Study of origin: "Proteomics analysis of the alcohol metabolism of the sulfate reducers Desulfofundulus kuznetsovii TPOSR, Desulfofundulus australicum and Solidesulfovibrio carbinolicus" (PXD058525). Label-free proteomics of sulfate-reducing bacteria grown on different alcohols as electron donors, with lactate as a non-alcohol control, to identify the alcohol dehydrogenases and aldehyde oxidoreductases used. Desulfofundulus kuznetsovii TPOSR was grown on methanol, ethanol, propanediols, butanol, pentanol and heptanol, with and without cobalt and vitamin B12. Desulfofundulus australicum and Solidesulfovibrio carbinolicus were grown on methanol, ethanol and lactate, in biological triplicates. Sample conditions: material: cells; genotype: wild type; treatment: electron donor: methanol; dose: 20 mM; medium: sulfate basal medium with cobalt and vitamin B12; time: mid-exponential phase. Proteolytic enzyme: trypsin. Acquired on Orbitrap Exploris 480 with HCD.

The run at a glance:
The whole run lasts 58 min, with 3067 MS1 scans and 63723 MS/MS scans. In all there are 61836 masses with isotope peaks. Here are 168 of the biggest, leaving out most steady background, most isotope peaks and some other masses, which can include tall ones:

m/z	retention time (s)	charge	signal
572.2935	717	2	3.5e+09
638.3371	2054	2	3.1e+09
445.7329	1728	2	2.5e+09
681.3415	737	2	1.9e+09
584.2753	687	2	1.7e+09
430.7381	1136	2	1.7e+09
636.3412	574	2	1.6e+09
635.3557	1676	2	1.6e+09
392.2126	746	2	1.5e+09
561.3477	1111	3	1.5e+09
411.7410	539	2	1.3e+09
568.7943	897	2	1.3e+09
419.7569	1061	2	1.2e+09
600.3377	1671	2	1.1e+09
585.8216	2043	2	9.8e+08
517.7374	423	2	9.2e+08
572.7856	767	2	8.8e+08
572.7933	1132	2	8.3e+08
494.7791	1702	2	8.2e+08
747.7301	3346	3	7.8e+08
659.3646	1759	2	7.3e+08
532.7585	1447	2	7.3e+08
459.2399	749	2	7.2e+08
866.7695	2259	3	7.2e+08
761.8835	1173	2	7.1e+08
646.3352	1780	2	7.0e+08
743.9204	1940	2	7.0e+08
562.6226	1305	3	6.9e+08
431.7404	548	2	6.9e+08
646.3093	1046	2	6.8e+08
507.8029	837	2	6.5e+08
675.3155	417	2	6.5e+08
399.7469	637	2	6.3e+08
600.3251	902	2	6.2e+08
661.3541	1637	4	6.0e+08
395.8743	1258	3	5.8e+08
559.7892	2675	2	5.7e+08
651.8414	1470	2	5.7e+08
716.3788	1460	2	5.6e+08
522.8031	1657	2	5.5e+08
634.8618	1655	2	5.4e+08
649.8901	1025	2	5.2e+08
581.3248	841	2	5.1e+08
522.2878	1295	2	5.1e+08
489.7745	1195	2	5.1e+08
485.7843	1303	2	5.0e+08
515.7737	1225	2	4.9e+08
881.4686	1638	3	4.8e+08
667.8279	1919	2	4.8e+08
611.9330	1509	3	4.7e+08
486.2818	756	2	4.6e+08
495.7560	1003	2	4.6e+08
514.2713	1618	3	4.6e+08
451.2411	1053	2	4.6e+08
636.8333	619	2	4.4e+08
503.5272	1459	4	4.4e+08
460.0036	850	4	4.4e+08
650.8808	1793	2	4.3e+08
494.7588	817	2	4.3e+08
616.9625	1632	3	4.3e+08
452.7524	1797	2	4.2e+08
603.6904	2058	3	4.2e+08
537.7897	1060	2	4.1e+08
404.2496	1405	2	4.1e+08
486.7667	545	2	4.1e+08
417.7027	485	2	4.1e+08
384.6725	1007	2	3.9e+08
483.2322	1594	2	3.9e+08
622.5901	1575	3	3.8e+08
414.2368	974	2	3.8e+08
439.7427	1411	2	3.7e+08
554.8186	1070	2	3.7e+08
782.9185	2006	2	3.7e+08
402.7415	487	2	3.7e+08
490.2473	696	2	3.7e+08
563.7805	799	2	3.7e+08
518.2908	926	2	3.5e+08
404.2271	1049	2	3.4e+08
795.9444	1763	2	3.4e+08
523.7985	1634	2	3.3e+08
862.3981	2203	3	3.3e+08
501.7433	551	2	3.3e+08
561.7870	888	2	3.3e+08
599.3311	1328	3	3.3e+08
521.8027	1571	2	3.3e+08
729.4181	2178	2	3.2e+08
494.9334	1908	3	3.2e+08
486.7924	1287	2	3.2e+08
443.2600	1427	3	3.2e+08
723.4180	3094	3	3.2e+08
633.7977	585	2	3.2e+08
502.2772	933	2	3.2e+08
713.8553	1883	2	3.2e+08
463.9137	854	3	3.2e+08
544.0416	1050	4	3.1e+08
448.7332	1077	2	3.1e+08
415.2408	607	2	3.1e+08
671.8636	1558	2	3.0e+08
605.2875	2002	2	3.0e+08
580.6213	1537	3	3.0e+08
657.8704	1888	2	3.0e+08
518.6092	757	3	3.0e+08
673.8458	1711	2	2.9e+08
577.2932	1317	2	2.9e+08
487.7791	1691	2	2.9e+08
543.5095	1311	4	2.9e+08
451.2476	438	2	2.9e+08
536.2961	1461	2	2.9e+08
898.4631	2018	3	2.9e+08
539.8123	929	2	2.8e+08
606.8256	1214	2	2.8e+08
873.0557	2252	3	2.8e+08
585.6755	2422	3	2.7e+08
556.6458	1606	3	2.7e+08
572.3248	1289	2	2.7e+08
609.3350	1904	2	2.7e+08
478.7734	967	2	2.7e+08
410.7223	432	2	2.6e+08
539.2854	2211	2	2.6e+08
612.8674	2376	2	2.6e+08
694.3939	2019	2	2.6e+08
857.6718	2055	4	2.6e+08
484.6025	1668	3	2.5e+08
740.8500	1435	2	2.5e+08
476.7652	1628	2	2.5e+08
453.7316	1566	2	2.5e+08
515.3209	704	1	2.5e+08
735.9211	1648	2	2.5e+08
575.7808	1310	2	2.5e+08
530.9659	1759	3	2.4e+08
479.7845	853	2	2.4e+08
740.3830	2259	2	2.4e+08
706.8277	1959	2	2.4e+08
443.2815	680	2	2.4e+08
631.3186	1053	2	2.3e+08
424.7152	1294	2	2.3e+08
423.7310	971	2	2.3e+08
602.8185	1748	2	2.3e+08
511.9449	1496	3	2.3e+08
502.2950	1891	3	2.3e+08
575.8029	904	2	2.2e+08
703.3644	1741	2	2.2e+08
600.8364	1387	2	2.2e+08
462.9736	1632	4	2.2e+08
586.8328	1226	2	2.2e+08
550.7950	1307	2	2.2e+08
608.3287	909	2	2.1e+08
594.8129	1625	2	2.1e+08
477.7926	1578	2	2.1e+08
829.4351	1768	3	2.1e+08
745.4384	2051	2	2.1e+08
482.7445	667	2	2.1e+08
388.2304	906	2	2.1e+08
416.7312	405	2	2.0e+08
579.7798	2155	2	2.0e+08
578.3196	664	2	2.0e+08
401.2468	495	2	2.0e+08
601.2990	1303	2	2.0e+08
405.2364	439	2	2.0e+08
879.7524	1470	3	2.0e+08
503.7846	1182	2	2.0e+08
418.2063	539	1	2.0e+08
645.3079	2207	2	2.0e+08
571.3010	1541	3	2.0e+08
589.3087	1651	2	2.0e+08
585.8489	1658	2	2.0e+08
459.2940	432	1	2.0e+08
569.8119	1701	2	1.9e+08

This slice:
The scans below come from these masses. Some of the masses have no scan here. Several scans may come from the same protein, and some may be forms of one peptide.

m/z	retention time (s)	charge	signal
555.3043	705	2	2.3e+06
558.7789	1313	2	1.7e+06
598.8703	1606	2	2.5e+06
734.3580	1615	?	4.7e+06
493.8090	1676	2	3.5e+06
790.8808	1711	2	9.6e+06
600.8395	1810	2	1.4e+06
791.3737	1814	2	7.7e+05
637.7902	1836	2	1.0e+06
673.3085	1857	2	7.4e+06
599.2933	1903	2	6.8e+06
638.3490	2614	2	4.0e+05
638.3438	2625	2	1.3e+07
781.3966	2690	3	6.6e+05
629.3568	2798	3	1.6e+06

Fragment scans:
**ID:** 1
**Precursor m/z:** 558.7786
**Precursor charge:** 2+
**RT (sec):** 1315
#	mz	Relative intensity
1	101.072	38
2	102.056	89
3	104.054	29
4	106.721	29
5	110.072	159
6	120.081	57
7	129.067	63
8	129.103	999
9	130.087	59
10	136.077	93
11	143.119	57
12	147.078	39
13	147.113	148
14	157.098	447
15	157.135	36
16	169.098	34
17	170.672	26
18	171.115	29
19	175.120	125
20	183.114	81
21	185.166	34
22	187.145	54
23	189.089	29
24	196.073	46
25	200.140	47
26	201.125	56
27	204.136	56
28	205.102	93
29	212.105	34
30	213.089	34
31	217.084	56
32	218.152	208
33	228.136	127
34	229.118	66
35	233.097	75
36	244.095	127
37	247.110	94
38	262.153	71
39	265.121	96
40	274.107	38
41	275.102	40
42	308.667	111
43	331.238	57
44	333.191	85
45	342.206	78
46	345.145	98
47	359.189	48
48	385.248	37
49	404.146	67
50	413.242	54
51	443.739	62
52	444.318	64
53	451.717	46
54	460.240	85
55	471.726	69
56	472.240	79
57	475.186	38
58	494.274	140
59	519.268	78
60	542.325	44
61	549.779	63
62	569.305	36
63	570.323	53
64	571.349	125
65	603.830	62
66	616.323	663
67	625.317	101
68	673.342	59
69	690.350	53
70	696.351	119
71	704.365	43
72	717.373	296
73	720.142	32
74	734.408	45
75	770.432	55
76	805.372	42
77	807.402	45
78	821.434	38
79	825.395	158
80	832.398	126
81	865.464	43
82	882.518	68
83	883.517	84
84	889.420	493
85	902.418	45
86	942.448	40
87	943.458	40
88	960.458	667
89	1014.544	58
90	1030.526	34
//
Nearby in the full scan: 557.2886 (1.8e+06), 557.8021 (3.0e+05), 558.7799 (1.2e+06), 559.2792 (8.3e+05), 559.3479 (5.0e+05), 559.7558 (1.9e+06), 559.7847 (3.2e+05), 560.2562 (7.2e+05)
Fragment assignments: 101.072 (int(AG-CO)), 129.067 (int(AG)), 129.103 (a2), 143.119 (int(VA-CO)), 157.098 (b2), 171.115 (int(VA)), 175.120 (y1), 189.089 (int(DT-CO)), 200.140 (a3), 217.084 (int(DT)), 228.136 (b3), 244.095 (int(AGD)), 262.153 (y2), 274.107 (int(GDT)), 308.667 (y5++), 333.191 (y3), 345.145 (int(AGDT)), 359.189 (y6++), 471.726 (y9-H2O++), 519.268 (y4), 549.779 (precursor-H2O++), 616.323 (y5), 717.373 (y6), 832.398 (y7), 889.420 (y8), 942.448 (b10), 943.458 (b10 13C), 960.458 (y9)
Best match: GVAGDTPWASR, probability 99%

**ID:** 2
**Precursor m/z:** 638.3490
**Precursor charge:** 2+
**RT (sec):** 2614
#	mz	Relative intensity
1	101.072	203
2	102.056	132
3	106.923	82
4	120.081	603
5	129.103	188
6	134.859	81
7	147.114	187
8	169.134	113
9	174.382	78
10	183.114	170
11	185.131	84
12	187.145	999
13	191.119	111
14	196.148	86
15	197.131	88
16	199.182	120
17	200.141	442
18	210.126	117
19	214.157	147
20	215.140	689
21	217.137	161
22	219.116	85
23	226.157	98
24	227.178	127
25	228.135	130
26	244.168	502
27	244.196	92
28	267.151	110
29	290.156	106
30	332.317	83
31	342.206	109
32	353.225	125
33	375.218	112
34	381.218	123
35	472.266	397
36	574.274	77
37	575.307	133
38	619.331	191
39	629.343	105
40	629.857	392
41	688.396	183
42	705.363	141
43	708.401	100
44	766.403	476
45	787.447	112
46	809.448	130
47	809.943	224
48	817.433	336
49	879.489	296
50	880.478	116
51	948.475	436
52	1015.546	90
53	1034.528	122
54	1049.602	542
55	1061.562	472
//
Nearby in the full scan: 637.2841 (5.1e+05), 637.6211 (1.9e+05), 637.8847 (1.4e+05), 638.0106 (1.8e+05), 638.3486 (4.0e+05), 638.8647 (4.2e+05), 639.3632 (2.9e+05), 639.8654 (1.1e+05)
Fragment assignments: 102.056 (imm(E)), 129.103 (y1-H2O), 147.114 (y1), 187.145 (a2), 197.131 (b2-H2O), 215.140 (b2), 575.307 (y5), 629.343 (precursor-H2O++), 688.396 (y6), 817.433 (y7), 948.475 (y8), 1061.562 (y9)
Best match: TLLMELAELDK, probability 99%

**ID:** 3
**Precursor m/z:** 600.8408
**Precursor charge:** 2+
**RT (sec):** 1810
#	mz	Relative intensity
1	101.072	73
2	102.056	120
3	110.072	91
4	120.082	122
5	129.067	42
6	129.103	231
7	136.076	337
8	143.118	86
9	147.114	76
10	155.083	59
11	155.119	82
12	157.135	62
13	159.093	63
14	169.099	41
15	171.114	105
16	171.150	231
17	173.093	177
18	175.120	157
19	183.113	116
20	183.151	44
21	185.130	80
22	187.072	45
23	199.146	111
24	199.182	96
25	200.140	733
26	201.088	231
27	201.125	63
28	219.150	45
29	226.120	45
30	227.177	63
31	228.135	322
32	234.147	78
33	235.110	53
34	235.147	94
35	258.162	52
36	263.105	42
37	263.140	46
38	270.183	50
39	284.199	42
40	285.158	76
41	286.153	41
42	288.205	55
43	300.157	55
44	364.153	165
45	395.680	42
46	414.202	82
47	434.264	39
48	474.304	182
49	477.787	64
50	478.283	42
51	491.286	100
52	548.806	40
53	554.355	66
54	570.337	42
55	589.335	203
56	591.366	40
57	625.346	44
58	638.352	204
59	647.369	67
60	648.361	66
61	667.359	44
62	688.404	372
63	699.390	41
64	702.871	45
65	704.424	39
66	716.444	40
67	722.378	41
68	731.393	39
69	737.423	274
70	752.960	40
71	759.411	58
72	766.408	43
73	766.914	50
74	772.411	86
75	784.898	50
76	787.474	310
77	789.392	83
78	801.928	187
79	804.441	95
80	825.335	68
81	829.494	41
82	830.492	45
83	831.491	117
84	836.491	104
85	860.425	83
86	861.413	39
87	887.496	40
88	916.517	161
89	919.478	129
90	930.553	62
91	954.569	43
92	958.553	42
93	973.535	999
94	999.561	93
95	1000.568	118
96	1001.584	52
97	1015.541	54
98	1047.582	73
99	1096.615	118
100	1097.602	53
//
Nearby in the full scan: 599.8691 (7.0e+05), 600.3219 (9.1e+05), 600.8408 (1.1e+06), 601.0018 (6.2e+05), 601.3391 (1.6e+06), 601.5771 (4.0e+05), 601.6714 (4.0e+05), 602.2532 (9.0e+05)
Fragment assignments: 102.056 (imm(E)), 175.120 (y1), 200.140 (a2), 228.135 (b2), 285.158 (b3), 300.157 (int(LGE)), 414.202 (b4), 474.304 (y4), 589.335 (y5), 688.404 (y6), 787.474 (y7), 916.517 (y8), 973.535 (y9)
Best match: NLGEVVDLSVR, probability 90%
Likely interfering peptide: AEYVVFGSISK/2 at m/z 600.32, with 147.114 (y1), 201.088 (b2), 234.147 (y2), 364.153 (b3), 434.264 (y4), 491.286 (y5), 638.352 (y6), 737.423 (y7), 836.491 (y8), 999.561 (y9)

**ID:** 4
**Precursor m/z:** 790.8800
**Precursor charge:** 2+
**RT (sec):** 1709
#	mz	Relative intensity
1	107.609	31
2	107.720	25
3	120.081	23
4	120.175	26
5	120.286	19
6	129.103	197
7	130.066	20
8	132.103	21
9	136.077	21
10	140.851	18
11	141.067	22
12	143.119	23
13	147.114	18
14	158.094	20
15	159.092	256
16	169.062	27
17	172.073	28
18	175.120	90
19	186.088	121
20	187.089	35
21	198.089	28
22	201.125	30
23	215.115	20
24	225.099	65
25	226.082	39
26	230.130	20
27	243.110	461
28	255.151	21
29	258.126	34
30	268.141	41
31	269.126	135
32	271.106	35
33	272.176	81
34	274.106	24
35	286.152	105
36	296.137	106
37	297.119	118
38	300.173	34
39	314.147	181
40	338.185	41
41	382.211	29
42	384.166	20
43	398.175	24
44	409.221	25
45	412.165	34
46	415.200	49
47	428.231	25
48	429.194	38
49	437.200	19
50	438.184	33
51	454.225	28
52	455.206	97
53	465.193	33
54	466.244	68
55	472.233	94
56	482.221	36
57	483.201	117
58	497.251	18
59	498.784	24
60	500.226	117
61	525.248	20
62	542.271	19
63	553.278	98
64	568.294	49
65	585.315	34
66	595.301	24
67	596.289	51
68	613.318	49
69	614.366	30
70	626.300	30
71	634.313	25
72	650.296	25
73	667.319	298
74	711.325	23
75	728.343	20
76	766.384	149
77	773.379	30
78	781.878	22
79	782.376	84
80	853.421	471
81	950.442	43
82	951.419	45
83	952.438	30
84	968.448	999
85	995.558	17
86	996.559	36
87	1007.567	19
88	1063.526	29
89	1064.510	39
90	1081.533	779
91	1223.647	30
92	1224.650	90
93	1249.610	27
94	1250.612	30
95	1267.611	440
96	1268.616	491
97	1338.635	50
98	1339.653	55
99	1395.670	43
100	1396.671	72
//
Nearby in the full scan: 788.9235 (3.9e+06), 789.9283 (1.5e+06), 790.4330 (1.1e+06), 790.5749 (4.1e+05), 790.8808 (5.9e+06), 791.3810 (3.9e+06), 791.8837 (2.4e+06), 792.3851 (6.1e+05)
Fragment assignments: 136.077 (imm(Y)), 158.094 (a2), 159.092 (imm(W)), 169.062 (b2-NH3), 172.073 (int(NG)), 175.120 (y1), 186.088 (b2), 215.115 (a3), 225.099 (b3-H2O), 226.082 (b3-NH3), 230.130 (int(AW-CO)), 243.110 (b3), 258.126 (int(AW)), 272.176 (int(WL-CO)), 286.152 (a4), 296.137 (b4-H2O), 297.119 (b4-NH3), 300.173 (int(WL)), 314.147 (b4), 338.185 (y2), 409.221 (y3), 415.200 (int(WLD)), 428.231 (int(GAWL)), 466.244 (y4), 472.233 (a5), 482.221 (b5-H2O), 483.201 (b5-NH3), 500.226 (b5), 553.278 (y5), 585.315 (a6), 595.301 (b6-H2O), 596.289 (b6-NH3), 613.318 (b6), 634.313 (y11++), 650.296 (y6-NH3), 667.319 (y6), 728.343 (b7), 766.384 (y7), 781.878 (precursor-H2O++), 853.421 (y8), 950.442 (y9-H2O), 951.419 (y9-NH3), 968.448 (y9), 1063.526 (y10-H2O), 1064.510 (y10-NH3), 1081.533 (y10), 1249.610 (y11-H2O), 1250.612 (y11-H2O 13C), 1267.611 (y11), 1268.616 (y11 13C), 1395.670 (y13), 1396.671 (y13 13C)
Best match: ANGAWLDSVNSGAYR, probability 99%

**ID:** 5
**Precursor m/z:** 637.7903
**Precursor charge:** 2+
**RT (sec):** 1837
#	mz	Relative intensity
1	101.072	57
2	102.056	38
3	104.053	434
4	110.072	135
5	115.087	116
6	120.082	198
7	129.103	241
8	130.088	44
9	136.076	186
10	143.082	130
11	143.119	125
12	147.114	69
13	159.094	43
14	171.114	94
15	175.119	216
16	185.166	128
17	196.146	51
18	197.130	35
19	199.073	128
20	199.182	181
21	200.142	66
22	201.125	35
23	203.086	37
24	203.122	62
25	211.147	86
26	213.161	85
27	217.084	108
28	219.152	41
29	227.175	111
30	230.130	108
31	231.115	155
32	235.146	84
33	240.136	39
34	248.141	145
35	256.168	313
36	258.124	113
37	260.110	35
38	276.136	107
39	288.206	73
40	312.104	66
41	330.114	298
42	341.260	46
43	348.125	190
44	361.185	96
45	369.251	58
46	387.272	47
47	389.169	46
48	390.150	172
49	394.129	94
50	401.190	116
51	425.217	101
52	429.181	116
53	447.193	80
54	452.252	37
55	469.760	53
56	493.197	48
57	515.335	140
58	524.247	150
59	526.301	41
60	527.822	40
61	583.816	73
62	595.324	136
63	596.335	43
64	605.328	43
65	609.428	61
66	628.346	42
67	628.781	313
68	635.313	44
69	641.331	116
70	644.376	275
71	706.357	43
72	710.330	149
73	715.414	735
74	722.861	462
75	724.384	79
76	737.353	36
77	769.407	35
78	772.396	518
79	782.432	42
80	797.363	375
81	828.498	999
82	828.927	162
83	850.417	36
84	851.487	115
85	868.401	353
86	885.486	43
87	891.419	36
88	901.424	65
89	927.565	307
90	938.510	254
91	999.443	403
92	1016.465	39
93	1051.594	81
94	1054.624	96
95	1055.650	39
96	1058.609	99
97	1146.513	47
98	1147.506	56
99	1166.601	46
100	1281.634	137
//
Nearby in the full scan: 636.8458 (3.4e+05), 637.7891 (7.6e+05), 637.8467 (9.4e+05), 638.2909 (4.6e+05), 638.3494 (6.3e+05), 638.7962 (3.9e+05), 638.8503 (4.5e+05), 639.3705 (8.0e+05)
Fragment assignments: 101.072 (a1), 102.056 (imm(E)), 104.053 (imm(M)), 120.082 (imm(F)), 136.076 (imm(Y)), 159.094 (imm(W)), 175.119 (y1), 248.141 (a2), 258.124 (b2-H2O), 276.136 (b2), 361.185 (y3), 389.169 (b3-H2O), 390.150 (b3-NH3), 524.247 (y4), 628.781 (precursor-H2O++), 710.330 (y5), 797.363 (y6), 868.401 (y7), 999.443 (y8), 1146.513 (y9), 1147.506 (y9 13C)
Best match: QFMASWYGER, probability 99%
Likely interfering peptide: ESMVLAEQVLR/2 at m/z 637.85, with 217.084 (b2), 288.206 (y2), 348.125 (b3), 387.272 (y3), 447.193 (b4), 515.335 (y4), 644.376 (y5), 715.414 (y6), 828.498 (y7), 927.565 (y8), 1058.609 (y9)

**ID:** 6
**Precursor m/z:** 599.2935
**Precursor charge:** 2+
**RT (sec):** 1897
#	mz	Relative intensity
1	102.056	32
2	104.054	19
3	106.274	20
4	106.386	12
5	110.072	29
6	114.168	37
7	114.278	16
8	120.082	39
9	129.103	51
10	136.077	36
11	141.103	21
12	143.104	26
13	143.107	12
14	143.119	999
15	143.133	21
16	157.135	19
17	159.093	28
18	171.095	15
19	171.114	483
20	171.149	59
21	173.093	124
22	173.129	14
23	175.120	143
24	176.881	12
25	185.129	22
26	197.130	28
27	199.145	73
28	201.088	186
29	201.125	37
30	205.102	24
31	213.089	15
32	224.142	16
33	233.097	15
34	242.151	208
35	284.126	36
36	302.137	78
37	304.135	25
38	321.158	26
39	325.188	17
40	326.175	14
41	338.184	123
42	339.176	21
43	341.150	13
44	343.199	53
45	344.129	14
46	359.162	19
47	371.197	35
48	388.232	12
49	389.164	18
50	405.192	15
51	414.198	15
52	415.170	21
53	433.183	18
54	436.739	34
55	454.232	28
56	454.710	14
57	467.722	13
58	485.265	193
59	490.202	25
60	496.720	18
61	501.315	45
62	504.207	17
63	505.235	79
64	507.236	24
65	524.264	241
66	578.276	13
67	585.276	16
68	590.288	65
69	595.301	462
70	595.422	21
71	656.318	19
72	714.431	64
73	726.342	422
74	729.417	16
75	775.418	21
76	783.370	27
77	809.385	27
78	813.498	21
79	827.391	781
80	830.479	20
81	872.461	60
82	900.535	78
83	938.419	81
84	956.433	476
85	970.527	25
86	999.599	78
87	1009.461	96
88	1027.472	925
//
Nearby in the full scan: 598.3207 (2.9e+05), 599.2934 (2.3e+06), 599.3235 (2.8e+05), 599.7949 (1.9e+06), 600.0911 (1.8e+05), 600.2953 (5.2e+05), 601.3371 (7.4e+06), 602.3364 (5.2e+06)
Fragment assignments: 102.056 (imm(E)), 104.054 (imm(M)), 136.077 (imm(Y)), 143.119 (a2), 157.135 (int(IA-CO)), 159.093 (imm(W)), 171.114 (b2), 173.093 (int(AE-CO)), 175.120 (y1), 185.129 (int(IA)), 201.088 (int(AE)), 205.102 (int(TM-CO)), 224.142 (b3-H2O), 233.097 (int(TM)), 242.151 (b3), 284.126 (int(AET-H2O)), 302.137 (int(AET)), 304.135 (int(TMA)), 321.158 (y2-NH3), 338.184 (y2), 343.199 (a4), 371.197 (b4), 389.164 (int(MAW)), 405.192 (y6-H2O++), 414.198 (y6++), 454.232 (b5-H2O), 505.235 (y8-H2O++), 507.236 (y3-NH3), 524.264 (y3), 578.276 (y4-NH3), 585.276 (b6-H2O), 590.288 (precursor-H2O++), 595.301 (y4), 726.342 (y5), 809.385 (y6-H2O), 827.391 (y6), 938.419 (y7-H2O), 956.433 (y7), 1009.461 (y8-H2O), 1027.472 (y8)
Best match: GIAETMAWYR, probability 99%

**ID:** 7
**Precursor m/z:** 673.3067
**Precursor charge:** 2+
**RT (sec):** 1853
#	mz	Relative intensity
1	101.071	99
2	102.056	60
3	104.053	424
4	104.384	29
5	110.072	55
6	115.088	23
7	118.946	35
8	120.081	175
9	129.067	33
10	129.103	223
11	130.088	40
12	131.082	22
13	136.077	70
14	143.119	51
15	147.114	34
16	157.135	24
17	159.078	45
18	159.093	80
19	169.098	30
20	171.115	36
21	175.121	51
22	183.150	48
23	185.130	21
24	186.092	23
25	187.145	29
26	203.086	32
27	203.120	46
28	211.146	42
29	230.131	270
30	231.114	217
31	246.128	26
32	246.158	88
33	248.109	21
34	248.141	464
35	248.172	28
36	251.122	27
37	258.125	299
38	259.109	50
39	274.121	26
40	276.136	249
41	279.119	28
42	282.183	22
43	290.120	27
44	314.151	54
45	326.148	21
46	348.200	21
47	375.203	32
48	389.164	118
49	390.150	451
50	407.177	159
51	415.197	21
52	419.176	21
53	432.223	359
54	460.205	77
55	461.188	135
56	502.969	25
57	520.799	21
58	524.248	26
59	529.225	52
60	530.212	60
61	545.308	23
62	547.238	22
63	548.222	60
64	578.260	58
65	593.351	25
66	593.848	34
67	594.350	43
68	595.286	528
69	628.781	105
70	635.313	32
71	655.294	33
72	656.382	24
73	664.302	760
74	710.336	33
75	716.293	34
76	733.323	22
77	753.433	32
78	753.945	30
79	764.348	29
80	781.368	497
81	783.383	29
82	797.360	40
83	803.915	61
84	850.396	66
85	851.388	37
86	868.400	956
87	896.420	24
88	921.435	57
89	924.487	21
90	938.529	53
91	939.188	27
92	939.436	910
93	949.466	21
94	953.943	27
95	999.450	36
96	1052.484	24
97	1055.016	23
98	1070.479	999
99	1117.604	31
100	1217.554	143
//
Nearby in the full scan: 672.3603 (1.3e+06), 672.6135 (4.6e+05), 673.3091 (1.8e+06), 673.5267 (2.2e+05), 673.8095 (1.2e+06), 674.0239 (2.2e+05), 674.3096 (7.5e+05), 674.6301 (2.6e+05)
Against scan 5, this peptide measures about 71.03 Da heavier. Recurring here: that scan's b2. Shifted by that mass: that scan's y1 to 246.158 (y2 here), y3 to 432.223 (y4 here), y4 to 595.286 (y5 here), y5 to 781.368 (y6 here), y6 to 868.400 (y7 here).
Fragment assignments: 101.071 (a1), 102.056 (imm(E)), 104.053 (imm(M)), 120.081 (imm(F)), 131.082 (int(AS-CO)), 136.077 (imm(Y)), 159.078 (int(AS)), 159.093 (imm(W)), 203.086 (int(MA)), 246.158 (y2), 248.141 (a2), 251.122 (int(FM-CO)), 258.125 (b2-H2O), 259.109 (b2-NH3), 274.121 (int(SW)), 276.136 (b2), 279.119 (int(FM)), 290.120 (int(MAS)), 375.203 (y3), 389.164 (b3-H2O), 390.150 (b3-NH3), 407.177 (b3), 415.197 (y4-NH3), 432.223 (y4), 460.205 (b4-H2O), 461.188 (b4-NH3), 547.238 (b5-H2O), 548.222 (b5-NH3), 578.260 (y5-NH3), 595.286 (y5), 628.781 (b10++), 664.302 (precursor-H2O++), 733.323 (b6-H2O), 781.368 (y6), 850.396 (y7-H2O), 868.400 (y7), 921.435 (y8-H2O), 939.436 (y8), 1070.479 (y9), 1217.554 (y10)
Best match: QFMASWYGERA, probability 99%

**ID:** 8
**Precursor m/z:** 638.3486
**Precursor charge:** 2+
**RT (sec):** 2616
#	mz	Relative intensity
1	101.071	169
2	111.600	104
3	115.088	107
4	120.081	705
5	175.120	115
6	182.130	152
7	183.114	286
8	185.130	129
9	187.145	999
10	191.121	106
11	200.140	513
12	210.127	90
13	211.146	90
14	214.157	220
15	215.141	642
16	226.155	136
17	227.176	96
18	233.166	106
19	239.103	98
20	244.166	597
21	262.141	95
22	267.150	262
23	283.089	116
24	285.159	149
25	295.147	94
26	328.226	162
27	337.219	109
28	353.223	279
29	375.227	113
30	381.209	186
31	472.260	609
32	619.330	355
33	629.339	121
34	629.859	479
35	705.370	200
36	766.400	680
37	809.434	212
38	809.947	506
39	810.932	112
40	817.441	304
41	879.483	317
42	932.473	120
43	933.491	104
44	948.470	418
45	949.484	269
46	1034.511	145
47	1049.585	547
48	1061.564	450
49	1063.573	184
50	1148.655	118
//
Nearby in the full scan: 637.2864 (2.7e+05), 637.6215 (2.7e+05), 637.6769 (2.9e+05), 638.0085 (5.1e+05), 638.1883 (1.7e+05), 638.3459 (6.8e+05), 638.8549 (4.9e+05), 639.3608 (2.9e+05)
The same precursor as scan 2 and at about the same time. The peaks in common include scan 2's b2, y7, y8 and y9.
Fragment assignments: 187.145 (a2), 215.141 (b2), 262.141 (y2), 328.226 (b3), 375.227 (y3), 629.339 (precursor-H2O++), 817.441 (y7), 948.470 (y8), 1061.564 (y9)
Best match: TLLMELAELDK, probability 98%
Likely interfering peptide: QVGLIFFPMPK/2 at m/z 638.87, with 244.166 (y2), 285.159 (b3), 472.260 (y4), 619.330 (y5), 766.400 (y6), 879.483 (y7)

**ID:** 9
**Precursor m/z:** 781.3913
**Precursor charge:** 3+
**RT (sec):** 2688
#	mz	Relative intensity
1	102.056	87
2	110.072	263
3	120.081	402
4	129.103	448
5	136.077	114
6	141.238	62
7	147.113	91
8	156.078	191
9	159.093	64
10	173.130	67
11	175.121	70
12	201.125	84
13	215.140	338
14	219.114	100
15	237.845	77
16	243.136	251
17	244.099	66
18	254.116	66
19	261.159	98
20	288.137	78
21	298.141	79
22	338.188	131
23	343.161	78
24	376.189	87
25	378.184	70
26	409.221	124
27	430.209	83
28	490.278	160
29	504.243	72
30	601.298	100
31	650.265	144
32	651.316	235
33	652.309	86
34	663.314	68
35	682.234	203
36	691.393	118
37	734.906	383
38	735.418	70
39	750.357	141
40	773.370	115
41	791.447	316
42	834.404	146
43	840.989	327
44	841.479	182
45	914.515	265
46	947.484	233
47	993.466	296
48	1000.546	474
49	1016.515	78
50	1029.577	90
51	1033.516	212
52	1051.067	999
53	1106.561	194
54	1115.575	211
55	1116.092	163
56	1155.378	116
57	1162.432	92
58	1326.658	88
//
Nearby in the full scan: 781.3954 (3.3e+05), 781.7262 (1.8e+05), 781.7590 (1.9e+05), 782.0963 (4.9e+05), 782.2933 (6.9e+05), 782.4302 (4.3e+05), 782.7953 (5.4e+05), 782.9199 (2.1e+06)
Fragment assignments: 102.056 (imm(E)), 120.081 (imm(F)), 129.103 (y1-H2O), 147.113 (y1), 261.159 (y2), 343.161 (int(DVQ)), 376.189 (y3), 490.278 (b4), 504.243 (y4), 601.298 (b5-NH3), 651.316 (y5), 834.404 (b7), 947.484 (b8), 993.466 (y8), 1016.515 (b9-H2O), 1106.561 (y9)
Best match: KFDVQSELSTTIDQVFQDNK, probability 90%

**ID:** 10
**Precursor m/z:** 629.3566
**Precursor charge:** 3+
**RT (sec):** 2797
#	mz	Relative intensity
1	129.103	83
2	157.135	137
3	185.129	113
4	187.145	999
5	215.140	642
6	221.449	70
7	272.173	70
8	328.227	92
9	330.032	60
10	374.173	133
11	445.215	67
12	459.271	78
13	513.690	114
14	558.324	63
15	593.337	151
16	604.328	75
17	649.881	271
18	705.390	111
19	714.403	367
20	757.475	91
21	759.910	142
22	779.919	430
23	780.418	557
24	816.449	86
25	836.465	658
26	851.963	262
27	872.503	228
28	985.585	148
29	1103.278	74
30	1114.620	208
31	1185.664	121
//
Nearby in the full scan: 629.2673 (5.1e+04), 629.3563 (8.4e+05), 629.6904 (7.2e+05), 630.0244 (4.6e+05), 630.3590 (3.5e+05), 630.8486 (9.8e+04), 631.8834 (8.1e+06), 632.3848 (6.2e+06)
Relative to scan 2, the neutral mass is about 610.36 Da heavier. The peaks in common include that scan's b2. Moved by the same mass: that scan's y1 to 757.475 (y7 here), y5 to 1185.664 (y11 here).
Fragment assignments: 157.135 (int(LA-CO)), 185.129 (int(LA)), 187.145 (a2), 215.140 (b2), 328.227 (b3), 445.215 (int(MELA)), 459.271 (b4), 593.337 (y11++), 649.881 (y12++), 705.390 (b13-H2O++), 714.403 (b13++), 757.475 (y7), 779.919 (y14++), 780.418 (y14++ 13C), 836.465 (y15++), 872.503 (y8), 985.585 (y9), 1114.620 (y10), 1185.664 (y11)
Best match: TLLMELAELDKAVNVAR, probability 99%

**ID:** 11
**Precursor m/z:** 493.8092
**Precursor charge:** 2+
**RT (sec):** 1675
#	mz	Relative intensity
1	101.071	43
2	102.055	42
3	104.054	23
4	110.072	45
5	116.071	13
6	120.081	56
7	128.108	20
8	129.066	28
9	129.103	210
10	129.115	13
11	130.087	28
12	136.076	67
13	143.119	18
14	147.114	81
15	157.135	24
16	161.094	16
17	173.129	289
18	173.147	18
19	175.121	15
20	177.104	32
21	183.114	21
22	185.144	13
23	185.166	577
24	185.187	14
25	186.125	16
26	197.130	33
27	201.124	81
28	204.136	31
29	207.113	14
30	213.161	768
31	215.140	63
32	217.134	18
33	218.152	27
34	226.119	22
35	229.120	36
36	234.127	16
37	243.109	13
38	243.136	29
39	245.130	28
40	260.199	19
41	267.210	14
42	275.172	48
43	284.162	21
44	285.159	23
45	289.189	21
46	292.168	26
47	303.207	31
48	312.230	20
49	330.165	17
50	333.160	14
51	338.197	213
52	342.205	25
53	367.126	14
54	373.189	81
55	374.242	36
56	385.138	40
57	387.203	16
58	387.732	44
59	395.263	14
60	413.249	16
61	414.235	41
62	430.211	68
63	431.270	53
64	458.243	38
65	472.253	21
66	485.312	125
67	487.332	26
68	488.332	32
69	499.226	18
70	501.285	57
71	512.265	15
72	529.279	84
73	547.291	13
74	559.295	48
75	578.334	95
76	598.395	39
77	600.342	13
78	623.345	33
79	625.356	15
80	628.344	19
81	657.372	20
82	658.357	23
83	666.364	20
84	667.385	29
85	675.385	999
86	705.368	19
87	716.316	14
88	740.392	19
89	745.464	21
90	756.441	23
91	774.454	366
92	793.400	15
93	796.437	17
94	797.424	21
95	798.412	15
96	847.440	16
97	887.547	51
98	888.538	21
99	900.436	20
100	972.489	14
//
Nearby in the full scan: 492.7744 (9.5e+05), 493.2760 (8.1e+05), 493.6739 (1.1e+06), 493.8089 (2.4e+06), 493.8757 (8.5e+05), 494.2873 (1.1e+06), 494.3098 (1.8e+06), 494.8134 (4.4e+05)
Fragment assignments: 101.071 (imm(Q)), 120.081 (imm(F)), 129.103 (y1-H2O), 130.087 (y1-NH3), 147.114 (y1), 185.166 (a2), 197.130 (int(VP)), 213.161 (b2), 217.134 (int(PF-CO)), 245.130 (int(PF)), 285.159 (int(QGV)), 303.207 (y3), 312.230 (b3), 333.160 (int(FQG)), 338.197 (y6++), 373.189 (int(PFQ)), 387.732 (y7++), 414.235 (y4-NH3), 430.211 (int(PFQG)), 529.279 (int(PFQGV)), 578.334 (y5), 658.357 (y6-NH3), 667.385 (b6-NH3), 675.385 (y6), 774.454 (y7), 887.547 (y8)
Best match: VLVPFQGVK, probability 98%

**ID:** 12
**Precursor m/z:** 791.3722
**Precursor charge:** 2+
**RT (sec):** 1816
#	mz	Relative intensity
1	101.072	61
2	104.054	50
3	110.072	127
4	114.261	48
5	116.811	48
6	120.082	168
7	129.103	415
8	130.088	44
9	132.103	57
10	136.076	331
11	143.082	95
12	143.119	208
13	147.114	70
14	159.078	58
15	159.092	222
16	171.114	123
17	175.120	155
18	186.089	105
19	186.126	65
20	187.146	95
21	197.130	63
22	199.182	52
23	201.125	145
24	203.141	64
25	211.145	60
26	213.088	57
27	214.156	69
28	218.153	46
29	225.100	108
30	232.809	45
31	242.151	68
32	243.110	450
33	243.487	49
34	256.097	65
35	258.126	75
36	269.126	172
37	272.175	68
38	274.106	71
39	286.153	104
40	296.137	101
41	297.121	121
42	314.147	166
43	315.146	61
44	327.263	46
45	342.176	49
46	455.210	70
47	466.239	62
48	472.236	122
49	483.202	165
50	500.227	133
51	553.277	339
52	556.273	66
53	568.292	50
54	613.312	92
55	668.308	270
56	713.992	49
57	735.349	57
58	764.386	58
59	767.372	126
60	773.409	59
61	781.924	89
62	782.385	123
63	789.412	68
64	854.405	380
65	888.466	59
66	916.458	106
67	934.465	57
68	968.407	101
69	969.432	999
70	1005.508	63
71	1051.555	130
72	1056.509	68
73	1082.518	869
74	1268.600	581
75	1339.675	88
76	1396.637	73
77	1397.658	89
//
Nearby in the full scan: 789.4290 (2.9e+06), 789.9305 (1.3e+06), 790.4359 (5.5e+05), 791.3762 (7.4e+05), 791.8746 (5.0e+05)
Relative to scan 4, this peptide measures about 0.98 Da heavier. Shared peaks include scan 4's b2, b3, b4, b5, b6, y1, y4 and y5. Moved by the same mass: scan 4's y6 to 668.308, y7 to 767.372, y8 to 854.405, y9 to 969.432, y10 to 1082.518.
Fragment assignments: 136.076 (imm(Y)), 159.092 (imm(W)), 175.120 (y1), 186.089 (b2), 225.100 (b3-H2O), 243.110 (b3), 258.126 (int(AW)), 286.153 (a4), 296.137 (b4-H2O), 297.121 (b4-NH3), 314.147 (b4), 315.146 (int(GAW)), 466.239 (y4), 472.236 (a5), 483.202 (b5-NH3), 500.227 (b5), 553.277 (y5), 613.312 (b6), 668.308 (y6), 767.372 (y7), 854.405 (y8), 969.432 (y9), 1082.518 (y10), 1268.600 (y11)
Best match: ANGAWLDSVN[+0.9840]SGAYR, probability 98%

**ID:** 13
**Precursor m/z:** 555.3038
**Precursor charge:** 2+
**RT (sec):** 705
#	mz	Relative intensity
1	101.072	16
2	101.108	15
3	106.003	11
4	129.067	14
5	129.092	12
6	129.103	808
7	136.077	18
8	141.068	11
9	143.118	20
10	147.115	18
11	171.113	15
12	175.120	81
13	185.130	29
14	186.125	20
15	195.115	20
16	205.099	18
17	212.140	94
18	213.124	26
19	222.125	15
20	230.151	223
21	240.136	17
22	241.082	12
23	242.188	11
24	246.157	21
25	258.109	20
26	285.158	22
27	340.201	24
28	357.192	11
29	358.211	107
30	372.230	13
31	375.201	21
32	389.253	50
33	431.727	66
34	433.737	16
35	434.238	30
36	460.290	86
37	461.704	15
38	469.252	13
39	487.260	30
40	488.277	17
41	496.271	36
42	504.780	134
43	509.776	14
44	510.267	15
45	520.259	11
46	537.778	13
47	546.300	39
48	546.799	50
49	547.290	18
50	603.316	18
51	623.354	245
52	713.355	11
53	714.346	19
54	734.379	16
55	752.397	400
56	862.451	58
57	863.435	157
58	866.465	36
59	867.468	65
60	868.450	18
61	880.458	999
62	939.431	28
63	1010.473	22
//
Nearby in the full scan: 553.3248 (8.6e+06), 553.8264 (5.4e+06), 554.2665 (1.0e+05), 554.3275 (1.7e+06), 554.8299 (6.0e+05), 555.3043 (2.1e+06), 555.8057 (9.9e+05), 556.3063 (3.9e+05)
Fragment assignments: 101.072 (imm(Q)), 101.108 (imm(K)), 136.077 (imm(Y)), 175.120 (y1), 212.140 (b2-H2O), 213.124 (b2-NH3), 230.151 (b2), 258.109 (int(QE)), 340.201 (b3-H2O), 358.211 (b3), 372.230 (y3-NH3), 389.253 (y3), 431.727 (y7-H2O++), 460.290 (y4), 496.271 (y8-NH3++), 504.780 (y8++), 546.300 (precursor-H2O++), 546.799 (precursor-H2O++ 13C), 623.354 (y5), 752.397 (y6), 862.451 (y7-H2O), 863.435 (y7-NH3), 880.458 (y7)
Best match: TKQEYATLR, probability 99%

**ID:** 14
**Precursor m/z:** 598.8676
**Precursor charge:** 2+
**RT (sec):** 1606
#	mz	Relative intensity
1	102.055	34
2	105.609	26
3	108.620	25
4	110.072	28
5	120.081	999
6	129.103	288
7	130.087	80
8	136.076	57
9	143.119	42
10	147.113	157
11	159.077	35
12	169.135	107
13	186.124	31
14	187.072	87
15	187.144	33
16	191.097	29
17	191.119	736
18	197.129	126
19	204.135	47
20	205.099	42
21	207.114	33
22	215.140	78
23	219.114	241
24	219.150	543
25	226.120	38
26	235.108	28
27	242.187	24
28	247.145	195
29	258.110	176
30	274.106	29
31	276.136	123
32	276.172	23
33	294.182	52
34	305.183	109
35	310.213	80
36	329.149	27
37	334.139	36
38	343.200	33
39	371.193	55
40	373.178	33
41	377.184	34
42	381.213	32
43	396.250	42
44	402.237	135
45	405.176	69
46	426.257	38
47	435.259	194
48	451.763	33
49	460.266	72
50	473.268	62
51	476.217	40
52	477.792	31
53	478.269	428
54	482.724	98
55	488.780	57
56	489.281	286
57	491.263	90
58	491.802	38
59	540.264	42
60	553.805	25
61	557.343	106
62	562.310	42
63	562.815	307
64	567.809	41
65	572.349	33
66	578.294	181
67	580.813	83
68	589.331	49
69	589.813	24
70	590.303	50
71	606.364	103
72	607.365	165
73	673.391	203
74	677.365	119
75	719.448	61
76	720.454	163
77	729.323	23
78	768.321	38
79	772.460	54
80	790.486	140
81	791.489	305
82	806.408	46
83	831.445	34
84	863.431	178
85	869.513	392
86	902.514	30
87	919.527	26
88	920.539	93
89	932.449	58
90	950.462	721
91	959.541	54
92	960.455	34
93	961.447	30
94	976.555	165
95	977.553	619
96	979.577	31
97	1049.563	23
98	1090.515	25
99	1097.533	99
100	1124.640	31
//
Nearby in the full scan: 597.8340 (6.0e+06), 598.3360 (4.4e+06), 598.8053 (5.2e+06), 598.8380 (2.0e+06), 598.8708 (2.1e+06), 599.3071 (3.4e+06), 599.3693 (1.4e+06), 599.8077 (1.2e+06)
Fragment assignments: 129.103 (y1-H2O), 130.087 (y1-NH3), 147.113 (y1), 187.144 (a2), 197.129 (b2-H2O), 215.140 (b2), 305.183 (y3), 310.213 (b3-H2O), 402.237 (y4), 426.257 (y9-H2O++), 435.259 (y9++), 491.802 (y10++), 572.349 (y6), 673.391 (y7), 772.460 (y8), 869.513 (y9)
Best match: LTIPVTVAPGTK, probability 98%
Likely interfering peptide: VFSGEVSWTGK/2 at m/z 598.81, with 204.135 (y2), 247.145 (b2), 491.263 (y4), 578.294 (y5), 677.365 (y6), 806.408 (y7), 863.431 (y8), 950.462 (y9), 1097.533 (y10)

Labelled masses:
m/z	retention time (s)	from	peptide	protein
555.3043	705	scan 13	TKQEYATLR	Mechanosensitive ion channel protein (A0A4P6HLP7)
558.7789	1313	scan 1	GVAGDTPWASR	Mechanosensitive ion channel protein (A0A4P6HLP7)
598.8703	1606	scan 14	LTIPVTVAPGTK	Mechanosensitive ion channel protein (A0A4P6HLP7)
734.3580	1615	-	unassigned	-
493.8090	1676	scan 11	VLVPFQGVK	Mechanosensitive ion channel protein (A0A4P6HLP7)
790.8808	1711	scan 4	ANGAWLDSVNSGAYR	rfbB
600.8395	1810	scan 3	NLGEVVDLSVR	Mechanosensitive ion channel protein (A0A4P6HLP7)
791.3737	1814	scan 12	ANGAWLDSVN[+0.9840]SGAYR	rfbB
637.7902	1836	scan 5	QFMASWYGER	rfbB
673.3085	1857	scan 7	QFMASWYGERA	rfbB
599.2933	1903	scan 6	GIAETMAWYR	rfbB
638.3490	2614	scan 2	TLLMELAELDK	Mechanosensitive ion channel protein (A0A4P6HLP7)
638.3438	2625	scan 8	TLLMELAELDK	Mechanosensitive ion channel protein (A0A4P6HLP7)
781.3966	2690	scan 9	KFDVQSELSTTIDQVFQDNK	Mechanosensitive ion channel protein (A0A4P6HLP7)
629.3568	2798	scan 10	TLLMELAELDKAVNVAR	Mechanosensitive ion channel protein (A0A4P6HLP7)

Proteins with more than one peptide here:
- Scans 1, 2, 3, 8, 9, 10, 11, 13 and 14: 8 peptides of Mechanosensitive ion channel protein (C3Y92_12875, A0A4P6HLP7, Solidesulfovibrio carbinolicus). These scans cover residues 92-119, 132-140, 598-608, 644-655 and 705-733 of its 787 residues.
- Scans 4, 5, 6, 7 and 12: 4 peptides of dTDP-glucose 4,6-dehydratase (rfbB, A0A4P6HLP5, Solidesulfovibrio carbinolicus). These scans cover residues 305-340 of its 340 residues.